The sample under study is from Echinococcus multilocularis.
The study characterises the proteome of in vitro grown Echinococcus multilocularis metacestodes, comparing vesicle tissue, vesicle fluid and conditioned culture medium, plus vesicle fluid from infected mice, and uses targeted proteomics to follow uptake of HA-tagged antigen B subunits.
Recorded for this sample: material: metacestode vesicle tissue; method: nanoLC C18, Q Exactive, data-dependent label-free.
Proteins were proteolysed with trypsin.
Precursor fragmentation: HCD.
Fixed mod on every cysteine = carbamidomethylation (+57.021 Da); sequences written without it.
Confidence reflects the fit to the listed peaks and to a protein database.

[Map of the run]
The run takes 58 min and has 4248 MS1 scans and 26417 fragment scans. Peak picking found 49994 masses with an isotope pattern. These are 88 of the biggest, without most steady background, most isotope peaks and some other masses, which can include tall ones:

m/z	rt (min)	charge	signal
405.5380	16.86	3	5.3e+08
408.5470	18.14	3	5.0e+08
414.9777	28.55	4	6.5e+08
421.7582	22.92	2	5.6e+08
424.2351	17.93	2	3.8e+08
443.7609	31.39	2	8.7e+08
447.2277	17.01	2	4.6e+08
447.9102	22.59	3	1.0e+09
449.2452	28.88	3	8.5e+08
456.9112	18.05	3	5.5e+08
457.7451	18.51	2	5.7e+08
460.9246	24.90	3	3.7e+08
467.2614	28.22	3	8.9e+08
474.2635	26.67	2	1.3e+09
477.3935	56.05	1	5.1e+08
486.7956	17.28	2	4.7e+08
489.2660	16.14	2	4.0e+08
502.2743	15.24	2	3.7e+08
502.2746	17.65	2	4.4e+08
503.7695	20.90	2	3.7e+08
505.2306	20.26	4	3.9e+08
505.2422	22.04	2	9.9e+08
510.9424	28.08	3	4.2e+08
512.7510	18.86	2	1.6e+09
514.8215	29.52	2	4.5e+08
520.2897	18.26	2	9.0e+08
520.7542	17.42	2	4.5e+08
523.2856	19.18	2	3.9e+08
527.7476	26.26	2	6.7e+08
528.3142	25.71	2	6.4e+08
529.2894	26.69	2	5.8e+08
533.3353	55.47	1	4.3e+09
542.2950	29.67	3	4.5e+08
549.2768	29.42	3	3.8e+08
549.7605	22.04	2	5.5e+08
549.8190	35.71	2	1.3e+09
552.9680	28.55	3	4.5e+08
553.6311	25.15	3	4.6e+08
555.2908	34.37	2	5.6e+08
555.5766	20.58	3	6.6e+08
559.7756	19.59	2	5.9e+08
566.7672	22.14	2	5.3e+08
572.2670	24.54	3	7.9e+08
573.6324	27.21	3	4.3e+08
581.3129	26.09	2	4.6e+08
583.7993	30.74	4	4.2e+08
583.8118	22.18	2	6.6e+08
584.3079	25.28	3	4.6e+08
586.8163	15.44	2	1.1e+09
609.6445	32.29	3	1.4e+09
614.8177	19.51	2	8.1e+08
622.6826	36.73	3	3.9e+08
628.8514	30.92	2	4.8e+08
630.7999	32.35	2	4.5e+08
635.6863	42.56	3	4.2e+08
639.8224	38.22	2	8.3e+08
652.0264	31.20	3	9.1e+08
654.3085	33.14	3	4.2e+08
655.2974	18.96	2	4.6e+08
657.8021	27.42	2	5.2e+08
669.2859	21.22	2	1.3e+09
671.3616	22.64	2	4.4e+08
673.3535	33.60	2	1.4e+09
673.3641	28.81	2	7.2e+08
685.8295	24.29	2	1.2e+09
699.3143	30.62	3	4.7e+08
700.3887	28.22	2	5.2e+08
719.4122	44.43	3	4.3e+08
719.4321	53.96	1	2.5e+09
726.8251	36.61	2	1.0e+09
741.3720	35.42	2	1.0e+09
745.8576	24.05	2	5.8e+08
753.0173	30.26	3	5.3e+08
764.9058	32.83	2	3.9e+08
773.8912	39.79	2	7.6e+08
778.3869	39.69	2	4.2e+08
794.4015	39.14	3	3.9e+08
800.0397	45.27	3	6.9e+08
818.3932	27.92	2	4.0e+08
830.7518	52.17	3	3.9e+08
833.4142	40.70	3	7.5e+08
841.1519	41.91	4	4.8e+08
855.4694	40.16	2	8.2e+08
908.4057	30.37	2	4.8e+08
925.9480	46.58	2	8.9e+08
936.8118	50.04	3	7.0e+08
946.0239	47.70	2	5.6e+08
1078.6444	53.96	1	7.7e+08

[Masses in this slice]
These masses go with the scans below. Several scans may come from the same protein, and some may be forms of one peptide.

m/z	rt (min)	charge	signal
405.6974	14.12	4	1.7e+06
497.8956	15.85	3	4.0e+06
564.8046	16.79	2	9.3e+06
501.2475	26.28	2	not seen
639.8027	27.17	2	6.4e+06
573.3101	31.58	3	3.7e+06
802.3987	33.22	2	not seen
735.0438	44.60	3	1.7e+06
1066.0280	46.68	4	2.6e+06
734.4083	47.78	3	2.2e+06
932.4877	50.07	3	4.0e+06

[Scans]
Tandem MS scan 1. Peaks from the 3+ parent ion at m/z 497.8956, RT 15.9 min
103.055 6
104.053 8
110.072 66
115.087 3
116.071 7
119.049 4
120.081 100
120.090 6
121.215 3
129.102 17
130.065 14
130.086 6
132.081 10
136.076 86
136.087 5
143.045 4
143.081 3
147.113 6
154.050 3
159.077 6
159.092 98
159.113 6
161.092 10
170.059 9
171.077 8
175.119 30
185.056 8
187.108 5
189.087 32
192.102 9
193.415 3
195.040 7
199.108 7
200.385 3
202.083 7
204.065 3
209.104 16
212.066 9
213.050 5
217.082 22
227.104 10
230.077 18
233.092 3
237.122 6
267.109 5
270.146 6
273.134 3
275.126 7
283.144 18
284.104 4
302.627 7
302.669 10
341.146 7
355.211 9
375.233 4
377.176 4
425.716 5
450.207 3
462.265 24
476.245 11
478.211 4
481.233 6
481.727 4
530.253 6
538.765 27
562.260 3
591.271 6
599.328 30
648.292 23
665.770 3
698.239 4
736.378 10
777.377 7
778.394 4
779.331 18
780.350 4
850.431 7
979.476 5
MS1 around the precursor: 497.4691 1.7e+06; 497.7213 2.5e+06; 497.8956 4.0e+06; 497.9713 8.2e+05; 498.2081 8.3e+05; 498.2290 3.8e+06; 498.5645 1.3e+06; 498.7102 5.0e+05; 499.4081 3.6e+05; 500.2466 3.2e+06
Fragment annotation: 175.119 y1 | 375.233 y3 | 462.265 y4 | 599.328 y5 | 736.378 y6 | 850.431 y7 | 425.716 y7++ | 979.476 y8 | 538.765 y9++ | 230.077 b2 | 481.233 y8-H2O++ | 481.727 y8-NH3++ | 530.253 y9-NH3++ | 212.066 b2-H2O | 213.050 b2-NH3 | 202.083 a2 | 341.146 internal PEN | 110.072 Imm-H | 159.092 Imm-W
Peptide: DNWPENHHSTVR
Conf.: confident, 99%
Likely co-fragmented peptide: SEMGDVSDR, 2+, precursor 498.21. Ions: 217.082 b2 | 377.176 y3 | 476.245 y4 | 591.271 y5 | 648.292 y6 | 779.331 y7

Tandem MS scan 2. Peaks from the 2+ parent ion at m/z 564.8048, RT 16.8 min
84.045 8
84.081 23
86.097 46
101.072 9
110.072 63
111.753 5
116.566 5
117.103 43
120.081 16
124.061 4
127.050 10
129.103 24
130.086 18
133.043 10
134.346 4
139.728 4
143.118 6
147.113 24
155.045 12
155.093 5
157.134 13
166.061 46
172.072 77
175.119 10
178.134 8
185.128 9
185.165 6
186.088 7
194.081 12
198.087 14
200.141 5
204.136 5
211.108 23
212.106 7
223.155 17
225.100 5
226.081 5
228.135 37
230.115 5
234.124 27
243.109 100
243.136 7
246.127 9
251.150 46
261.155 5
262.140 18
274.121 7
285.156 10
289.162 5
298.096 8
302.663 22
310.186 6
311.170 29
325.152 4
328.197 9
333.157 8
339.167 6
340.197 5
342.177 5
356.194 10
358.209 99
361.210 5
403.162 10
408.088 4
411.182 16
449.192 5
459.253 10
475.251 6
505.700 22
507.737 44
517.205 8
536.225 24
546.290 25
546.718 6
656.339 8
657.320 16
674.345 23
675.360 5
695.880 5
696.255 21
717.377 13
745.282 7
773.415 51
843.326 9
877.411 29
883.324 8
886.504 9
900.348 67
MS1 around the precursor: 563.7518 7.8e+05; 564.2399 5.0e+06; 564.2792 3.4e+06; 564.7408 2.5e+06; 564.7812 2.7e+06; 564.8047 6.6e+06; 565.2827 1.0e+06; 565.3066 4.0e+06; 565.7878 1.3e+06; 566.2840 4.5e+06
Fragment annotation: 147.113 y1 | 204.136 y2 | 261.155 y3 | 358.209 y4 | 459.253 y5 | 546.290 y6 | 674.345 y7 | 773.415 y8 | 886.504 y9 | 172.072 b2 | 243.109 b3 | 356.194 b4 | 129.103 y1-H2O | 130.086 y1-NH3 | 340.197 y4-H2O | 656.339 y7-H2O | 657.320 y7-NH3 | 155.045 b2-NH3 | 225.100 b3-H2O | 226.081 b3-NH3 | 339.167 b4-NH3 | 328.197 a4 | 84.045 Imm-Q-NH3 | 84.081 Imm-K-NH3 | 86.097 Imm-L/I | 101.072 Imm-Q
Peptide: GNAIVQSTPGGK
Conf.: confident, 99%

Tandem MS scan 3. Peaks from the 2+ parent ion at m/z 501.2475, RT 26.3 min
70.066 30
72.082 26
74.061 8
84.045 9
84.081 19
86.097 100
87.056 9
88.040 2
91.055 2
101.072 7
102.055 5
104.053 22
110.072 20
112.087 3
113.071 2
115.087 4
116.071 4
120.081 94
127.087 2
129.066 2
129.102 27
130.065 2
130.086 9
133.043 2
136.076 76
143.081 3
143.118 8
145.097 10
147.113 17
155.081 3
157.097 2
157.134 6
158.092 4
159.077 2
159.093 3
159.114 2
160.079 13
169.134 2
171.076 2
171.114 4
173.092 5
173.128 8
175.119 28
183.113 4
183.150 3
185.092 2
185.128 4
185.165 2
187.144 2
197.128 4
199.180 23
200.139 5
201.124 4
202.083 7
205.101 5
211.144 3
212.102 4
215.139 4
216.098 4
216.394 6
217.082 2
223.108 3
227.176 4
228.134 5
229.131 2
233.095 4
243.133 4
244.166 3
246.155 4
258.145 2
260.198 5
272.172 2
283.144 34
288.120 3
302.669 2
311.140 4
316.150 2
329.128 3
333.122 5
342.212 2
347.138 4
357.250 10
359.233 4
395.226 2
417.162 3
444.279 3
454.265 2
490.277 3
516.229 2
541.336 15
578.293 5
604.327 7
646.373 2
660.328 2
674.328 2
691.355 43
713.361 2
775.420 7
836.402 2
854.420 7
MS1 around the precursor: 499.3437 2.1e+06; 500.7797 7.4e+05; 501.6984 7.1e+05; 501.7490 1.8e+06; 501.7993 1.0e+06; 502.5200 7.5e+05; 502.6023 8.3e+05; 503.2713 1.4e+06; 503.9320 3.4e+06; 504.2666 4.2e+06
Fragment annotation: 175.119 y1 | 246.155 y2 | 359.233 y3 | 490.277 y4 | 604.327 y5 | 302.669 y5++ | 691.355 y6 | 854.420 y7 | 311.140 b2 | 158.092 y1-NH3 | 229.131 y2-NH3 | 342.212 y3-NH3 | 674.328 y6-NH3 | 836.402 y7-H2O | 283.144 a2 | 157.134 internal LA-CO | 185.128 internal LA | 202.083 internal SN | 333.122 internal SNM | 86.097 Imm-L/I | 87.056 Imm-N | 104.053 Imm-M | 112.087 Imm-R-NH3 | 120.081 Imm-F | 136.076 Imm-Y
Peptide: FYSNMLAR
Conf.: confident, 99%

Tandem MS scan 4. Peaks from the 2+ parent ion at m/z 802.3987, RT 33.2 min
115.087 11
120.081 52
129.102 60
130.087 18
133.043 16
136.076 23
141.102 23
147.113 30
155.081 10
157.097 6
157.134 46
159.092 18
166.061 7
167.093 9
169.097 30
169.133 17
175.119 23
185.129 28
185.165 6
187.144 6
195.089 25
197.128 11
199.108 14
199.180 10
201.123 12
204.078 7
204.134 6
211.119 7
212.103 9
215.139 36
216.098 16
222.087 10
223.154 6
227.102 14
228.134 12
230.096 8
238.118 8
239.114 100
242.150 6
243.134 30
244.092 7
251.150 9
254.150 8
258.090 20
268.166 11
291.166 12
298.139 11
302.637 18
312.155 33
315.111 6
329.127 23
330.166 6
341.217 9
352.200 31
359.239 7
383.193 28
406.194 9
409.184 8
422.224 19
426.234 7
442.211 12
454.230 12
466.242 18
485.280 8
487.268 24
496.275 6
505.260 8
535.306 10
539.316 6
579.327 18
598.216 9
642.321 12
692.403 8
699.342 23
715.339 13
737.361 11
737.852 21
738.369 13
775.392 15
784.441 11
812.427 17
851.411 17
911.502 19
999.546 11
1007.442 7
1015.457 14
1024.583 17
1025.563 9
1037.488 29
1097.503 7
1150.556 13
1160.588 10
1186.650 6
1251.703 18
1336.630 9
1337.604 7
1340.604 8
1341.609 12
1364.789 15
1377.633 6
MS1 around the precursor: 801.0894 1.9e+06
Fragment annotation: 147.113 y1 | 422.224 y4 | 535.306 y5 | 737.361 y7 | 851.411 y8 | 1037.488 y9 | 1336.630 y12 | 169.097 b2 | 268.166 b3 | 383.193 b4 | 454.230 b5 | 129.102 y1-H2O | 130.087 y1-NH3 | 141.102 a2 | 426.234 a5 | 159.092 Imm-W
Peptide: APVDALWNSDISSTK
Conf.: confident, 99%

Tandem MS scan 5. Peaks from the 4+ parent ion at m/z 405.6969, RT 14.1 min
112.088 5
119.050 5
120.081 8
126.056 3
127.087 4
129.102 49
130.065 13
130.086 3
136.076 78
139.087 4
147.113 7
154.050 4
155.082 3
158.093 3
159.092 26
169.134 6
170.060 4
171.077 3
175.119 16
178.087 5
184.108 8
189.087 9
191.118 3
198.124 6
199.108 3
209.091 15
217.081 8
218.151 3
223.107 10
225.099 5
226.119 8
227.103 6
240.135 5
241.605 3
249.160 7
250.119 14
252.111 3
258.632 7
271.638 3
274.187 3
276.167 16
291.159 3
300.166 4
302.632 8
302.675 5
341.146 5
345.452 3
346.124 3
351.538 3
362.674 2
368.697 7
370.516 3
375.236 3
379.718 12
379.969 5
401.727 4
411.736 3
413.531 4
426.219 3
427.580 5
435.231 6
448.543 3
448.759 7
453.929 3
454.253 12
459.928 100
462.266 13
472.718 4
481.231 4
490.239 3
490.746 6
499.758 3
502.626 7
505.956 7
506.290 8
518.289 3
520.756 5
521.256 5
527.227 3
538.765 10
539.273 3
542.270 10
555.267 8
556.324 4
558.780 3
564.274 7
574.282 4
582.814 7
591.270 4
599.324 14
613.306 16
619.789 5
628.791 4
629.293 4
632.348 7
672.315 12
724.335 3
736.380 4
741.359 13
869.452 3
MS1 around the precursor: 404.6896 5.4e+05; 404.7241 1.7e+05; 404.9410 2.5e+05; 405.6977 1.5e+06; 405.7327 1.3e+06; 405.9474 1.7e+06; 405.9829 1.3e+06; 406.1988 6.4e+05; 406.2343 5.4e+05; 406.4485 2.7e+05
Relative to scan 1, the neutral mass is about 128.09 Da heavier. Shared peaks include scan 1's y1, y3, y4, y5, y6 and y9++.
Fragment annotation: 175.119 y1 | 274.187 y2 | 375.236 y3 | 462.266 y4 | 599.324 y5 | 300.166 y5++ | 736.380 y6 | 368.697 y6++ | 490.239 y8++ | 538.765 y9++ | 158.093 y1-NH3 | 291.159 y5-H2O++ | 481.231 y8-H2O++ | 226.119 b2-H2O | 227.103 b2-NH3 | 341.146 b3-NH3 | 171.077 b3-NH3++ | 527.227 b4-NH3 | 112.088 Imm-R-NH3 | 159.092 Imm-W
Peptide: KDNWPENHHSTVR
Conf.: confident, 99%

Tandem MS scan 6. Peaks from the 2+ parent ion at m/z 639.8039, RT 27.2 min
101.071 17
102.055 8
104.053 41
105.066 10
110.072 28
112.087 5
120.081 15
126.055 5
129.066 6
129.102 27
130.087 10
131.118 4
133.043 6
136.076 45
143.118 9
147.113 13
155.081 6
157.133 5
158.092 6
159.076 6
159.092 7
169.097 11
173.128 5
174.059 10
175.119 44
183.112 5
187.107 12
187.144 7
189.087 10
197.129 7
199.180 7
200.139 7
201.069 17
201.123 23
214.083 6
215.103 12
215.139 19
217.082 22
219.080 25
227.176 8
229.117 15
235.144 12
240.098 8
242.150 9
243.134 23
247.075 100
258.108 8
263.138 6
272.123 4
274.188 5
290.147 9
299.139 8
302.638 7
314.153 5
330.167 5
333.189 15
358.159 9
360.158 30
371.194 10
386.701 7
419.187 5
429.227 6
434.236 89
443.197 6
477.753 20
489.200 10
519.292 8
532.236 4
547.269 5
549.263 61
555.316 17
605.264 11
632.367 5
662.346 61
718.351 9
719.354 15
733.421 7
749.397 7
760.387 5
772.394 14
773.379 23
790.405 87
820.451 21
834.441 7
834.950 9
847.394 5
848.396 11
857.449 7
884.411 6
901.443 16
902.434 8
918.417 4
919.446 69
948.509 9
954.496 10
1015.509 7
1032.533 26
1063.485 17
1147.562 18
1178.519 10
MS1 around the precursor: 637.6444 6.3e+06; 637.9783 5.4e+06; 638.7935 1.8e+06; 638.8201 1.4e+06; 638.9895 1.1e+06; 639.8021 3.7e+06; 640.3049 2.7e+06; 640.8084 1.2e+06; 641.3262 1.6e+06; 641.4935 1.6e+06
Fragment annotation: 175.119 y1 | 333.189 y3 | 434.236 y4 | 549.263 y5 | 662.346 y6 | 790.405 y7 | 919.446 y8 | 1032.533 y9 | 1147.562 y10 | 247.075 b2 | 360.158 b3 | 489.200 b4 | 158.092 y1-NH3 | 532.236 y5-NH3 | 772.394 y7-H2O | 773.379 y7-NH3 | 386.701 y7-H2O++ | 901.443 y8-H2O | 1015.509 y9-NH3 | 219.080 a2 | 159.076 internal TG | 189.087 internal DT-CO | 201.123 internal DL-CO | 215.139 internal LE-CO | 217.082 internal DT | 229.117 internal DL | 240.098 internal EQ-H2O | 242.150 internal QI | 243.134 internal LE | 258.108 internal EQ | 330.167 internal IDT | 358.159 internal DLE | 371.194 internal LEQ | 101.071 Imm-Q | 102.055 Imm-E | 104.053 Imm-M | 112.087 Imm-R-NH3
Peptide: MDLEQIDTGTR
Conf.: confident, 99%

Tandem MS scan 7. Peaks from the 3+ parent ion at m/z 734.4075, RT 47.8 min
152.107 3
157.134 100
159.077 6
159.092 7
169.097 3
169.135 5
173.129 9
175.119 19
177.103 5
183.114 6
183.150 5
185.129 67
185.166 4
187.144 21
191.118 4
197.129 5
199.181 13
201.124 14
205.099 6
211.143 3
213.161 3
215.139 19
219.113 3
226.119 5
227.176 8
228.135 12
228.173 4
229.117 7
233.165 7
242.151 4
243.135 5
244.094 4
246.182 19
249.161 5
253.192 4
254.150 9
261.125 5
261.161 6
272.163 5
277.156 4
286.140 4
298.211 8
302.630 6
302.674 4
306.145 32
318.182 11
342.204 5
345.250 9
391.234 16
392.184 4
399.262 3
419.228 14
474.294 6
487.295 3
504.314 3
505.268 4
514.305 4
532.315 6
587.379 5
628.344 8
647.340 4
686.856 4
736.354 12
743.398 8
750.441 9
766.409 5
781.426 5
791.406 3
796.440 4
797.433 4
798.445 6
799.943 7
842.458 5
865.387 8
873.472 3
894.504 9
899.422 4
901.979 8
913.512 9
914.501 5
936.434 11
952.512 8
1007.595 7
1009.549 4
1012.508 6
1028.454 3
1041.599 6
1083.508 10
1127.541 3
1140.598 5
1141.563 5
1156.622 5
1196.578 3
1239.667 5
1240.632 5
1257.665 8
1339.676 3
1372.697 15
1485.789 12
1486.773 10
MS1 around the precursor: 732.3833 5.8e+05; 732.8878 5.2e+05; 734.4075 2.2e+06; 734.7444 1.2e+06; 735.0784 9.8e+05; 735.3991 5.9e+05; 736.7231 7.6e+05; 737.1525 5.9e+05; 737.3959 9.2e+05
Fragment annotation: 246.182 y2 | 345.250 y3 | 173.129 y3++ | 474.294 y4 | 587.379 y5 | 750.441 y6 | 913.512 y7 | 1041.599 y8 | 1156.622 y9 | 1257.665 y10 | 1372.697 y11 | 686.856 y11++ | 1485.789 y12 | 743.398 y12++ | 799.943 y13++ | 873.472 y14++ | 901.979 y15++ | 952.512 y16++ | 185.129 b2 | 298.211 b3 | 399.262 b4 | 228.173 y2-H2O | 1239.667 y10-H2O | 1240.632 y10-NH3 | 157.134 a2 | 254.150 internal LTG-H2O | 272.163 internal LTG | 306.145 internal TGF | 318.182 internal GFI | 342.204 internal IID | 419.228 internal LTGF | 505.268 internal YLEV
Peptide: ALLTGFIIDTDKYYLEVVK
Conf.: confident, 99%

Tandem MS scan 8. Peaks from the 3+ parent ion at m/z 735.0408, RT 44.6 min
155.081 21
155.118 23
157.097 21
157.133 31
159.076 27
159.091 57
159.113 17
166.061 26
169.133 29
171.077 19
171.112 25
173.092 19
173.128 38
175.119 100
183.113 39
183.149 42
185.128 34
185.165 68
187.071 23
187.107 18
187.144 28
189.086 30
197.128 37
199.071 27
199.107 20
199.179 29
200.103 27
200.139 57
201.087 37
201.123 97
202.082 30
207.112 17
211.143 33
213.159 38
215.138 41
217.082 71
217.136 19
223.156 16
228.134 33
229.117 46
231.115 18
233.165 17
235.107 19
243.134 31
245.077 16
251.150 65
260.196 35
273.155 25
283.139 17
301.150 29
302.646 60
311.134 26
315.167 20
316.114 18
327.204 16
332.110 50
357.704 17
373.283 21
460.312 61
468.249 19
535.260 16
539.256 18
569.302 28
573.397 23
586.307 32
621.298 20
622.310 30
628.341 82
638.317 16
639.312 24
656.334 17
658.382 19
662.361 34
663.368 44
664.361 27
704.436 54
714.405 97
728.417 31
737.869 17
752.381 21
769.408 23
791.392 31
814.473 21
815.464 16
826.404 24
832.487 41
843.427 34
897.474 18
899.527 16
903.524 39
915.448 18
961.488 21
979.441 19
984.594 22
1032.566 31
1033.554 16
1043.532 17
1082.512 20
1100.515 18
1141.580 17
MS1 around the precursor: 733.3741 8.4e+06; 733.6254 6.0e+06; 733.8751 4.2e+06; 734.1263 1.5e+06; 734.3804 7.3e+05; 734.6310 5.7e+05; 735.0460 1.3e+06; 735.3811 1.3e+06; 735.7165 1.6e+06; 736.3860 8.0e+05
Fragment annotation: 260.196 y2 | 373.283 y3 | 187.144 y3++ | 460.312 y4 | 573.397 y5 | 704.436 y6 | 832.487 y7 | 903.524 y8 | 1032.566 y9 | 213.159 b2 | 327.204 b3 | 569.302 b5 | 656.334 b6 | 769.408 b7 | 1100.515 b10 | 814.473 y7-H2O | 815.464 y7-NH3 | 638.317 b6-H2O | 639.312 b6-NH3 | 752.381 b7-NH3 | 1082.512 b10-H2O | 185.165 a2 | 628.341 a6 | 316.114 internal EDA | 332.110 internal SED
Peptide: LVNNQSISEDAEAQMISLLK
Conf.: probable, 90%

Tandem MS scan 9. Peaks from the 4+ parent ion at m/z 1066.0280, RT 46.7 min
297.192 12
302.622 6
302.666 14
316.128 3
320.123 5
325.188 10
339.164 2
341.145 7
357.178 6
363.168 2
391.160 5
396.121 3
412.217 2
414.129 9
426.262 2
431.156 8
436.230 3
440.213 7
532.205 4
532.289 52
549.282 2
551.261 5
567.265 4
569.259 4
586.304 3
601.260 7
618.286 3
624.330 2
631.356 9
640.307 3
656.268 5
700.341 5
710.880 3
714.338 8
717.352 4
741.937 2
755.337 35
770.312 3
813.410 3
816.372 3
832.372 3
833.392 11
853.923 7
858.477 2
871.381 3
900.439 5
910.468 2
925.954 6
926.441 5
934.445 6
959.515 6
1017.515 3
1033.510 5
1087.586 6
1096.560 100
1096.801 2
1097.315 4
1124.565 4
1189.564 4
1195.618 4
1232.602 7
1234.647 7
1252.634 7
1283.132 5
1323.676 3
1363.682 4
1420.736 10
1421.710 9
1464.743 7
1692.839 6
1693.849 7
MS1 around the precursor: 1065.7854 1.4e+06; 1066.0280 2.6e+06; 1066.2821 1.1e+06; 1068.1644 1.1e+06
Fragment annotation: no assignments
Peptide: unknown

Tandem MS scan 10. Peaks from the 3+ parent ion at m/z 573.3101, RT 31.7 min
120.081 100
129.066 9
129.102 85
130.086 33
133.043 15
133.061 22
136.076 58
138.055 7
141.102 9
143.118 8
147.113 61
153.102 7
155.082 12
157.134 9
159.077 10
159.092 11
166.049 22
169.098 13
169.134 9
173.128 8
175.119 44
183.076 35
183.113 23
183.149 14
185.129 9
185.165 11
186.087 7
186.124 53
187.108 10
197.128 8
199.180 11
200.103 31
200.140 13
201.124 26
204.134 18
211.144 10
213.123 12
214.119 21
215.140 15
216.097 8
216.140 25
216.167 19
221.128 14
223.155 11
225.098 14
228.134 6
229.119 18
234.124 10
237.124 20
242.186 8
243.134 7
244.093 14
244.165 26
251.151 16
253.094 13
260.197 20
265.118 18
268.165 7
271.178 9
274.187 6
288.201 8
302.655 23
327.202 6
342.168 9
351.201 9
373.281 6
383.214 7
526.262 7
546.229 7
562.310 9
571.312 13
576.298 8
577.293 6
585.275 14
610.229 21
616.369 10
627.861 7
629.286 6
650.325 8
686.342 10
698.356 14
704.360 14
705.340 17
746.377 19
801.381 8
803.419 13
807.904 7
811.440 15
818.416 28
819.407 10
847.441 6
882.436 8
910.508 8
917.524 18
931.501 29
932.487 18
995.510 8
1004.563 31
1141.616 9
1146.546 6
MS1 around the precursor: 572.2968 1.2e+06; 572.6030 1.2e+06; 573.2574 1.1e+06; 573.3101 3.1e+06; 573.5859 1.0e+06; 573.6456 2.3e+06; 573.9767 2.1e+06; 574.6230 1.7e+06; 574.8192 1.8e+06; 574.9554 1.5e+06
Fragment annotation: 147.113 y1 | 260.197 y2 | 373.281 y3 | 616.369 y5 | 917.524 y8 | 1004.563 y9 | 1141.616 y10 | 571.312 y10++ | 627.861 y11++ | 200.103 b2 | 577.293 b5 | 801.381 b7 | 129.102 y1-H2O | 130.086 y1-NH3 | 242.186 y2-H2O | 562.310 y10-H2O++ | 183.076 b2-NH3 | 136.076 Imm-Y
Peptide: AQTYLHSSTLNELIK
Conf.: confident, 99%

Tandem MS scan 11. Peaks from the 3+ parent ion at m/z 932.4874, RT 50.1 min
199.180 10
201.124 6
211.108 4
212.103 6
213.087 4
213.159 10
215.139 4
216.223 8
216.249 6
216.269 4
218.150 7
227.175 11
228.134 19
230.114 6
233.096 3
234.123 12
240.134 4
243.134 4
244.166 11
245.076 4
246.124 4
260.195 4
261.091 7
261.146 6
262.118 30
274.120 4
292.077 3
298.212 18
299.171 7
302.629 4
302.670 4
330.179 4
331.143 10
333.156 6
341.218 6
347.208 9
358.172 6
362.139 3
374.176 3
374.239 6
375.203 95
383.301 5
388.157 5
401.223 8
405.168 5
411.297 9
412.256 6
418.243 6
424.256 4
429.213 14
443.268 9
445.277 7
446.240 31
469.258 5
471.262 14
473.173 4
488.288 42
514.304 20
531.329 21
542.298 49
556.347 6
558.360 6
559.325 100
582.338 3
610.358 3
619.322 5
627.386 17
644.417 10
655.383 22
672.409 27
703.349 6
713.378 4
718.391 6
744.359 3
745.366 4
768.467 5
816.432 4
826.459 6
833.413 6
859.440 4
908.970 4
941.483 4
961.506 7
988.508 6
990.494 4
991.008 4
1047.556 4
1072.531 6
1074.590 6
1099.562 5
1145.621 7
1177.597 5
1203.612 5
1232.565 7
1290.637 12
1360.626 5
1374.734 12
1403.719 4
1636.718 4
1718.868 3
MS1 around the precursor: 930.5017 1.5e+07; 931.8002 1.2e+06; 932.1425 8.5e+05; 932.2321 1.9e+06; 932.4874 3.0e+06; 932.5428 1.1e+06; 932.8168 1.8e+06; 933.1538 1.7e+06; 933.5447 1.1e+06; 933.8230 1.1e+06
Fragment annotation: 218.150 y2 | 619.322 y5 | 718.391 y6 | 833.413 y7 | 961.506 y8 | 1074.590 y9 | 1145.621 y10 | 1374.734 y13 | 859.440 y16++ | 908.970 y17++ | 990.494 y18++ | 213.159 b2 | 341.218 b3 | 201.124 y2-NH3 | 424.256 b4-H2O
Peptide: LVQTMELYVDEVGTAALKDVCQIAK with an M+1 precursor
Conf.: probable, 90%

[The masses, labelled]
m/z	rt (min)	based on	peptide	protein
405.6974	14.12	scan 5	KDNWPENHHSTVR	Activator of 90 kDa heat shock protein ATPase (A0A087W232)
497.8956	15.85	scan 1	DNWPENHHSTVR	Activator of 90 kDa heat shock protein ATPase (A0A087W232)
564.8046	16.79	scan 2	GNAIVQSTPGGK	Activator of 90 kDa heat shock protein ATPase (A0A087W232)
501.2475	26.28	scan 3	FYSNMLAR	Cullin 1 (A0A068Y1F3)
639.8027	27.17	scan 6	MDLEQIDTGTR	Activator of 90 kDa heat shock protein ATPase (A0A087W232)
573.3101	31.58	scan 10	AQTYLHSSTLNELIK	Cullin 1 (A0A068Y1F3)
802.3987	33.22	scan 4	APVDALWNSDISSTK	Activator of 90 kDa heat shock protein ATPase (A0A087W232)
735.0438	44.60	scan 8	LVNNQSISEDAEAQMISLLK	Cullin 1 (A0A068Y1F3)
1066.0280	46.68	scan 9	no label	-
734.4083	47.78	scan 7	ALLTGFIIDTDKYYLEVVK	Activator of 90 kDa heat shock protein ATPase (A0A087W232)
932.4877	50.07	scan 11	LVQTMELYVDEVGTAALKDVCQIAK with an M+1 precursor	Cullin 1 (A0A068Y1F3)

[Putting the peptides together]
- Scans 1, 2, 4, 5, 6 and 7: 6 peptides of Activator of 90 kDa heat shock protein ATPase (EmuJ_000241900, A0A087W232). These scans cover residues 42-60, 190-204, 249-260 and 287-310 of its 349 residues.
- Scans 3, 8, 10 and 11: 4 peptides of Cullin 1 (EmuJ_001185600, A0A068Y1F3). These scans cover residues 281-295, 342-366, 471-478 and 480-499 of its 797 residues.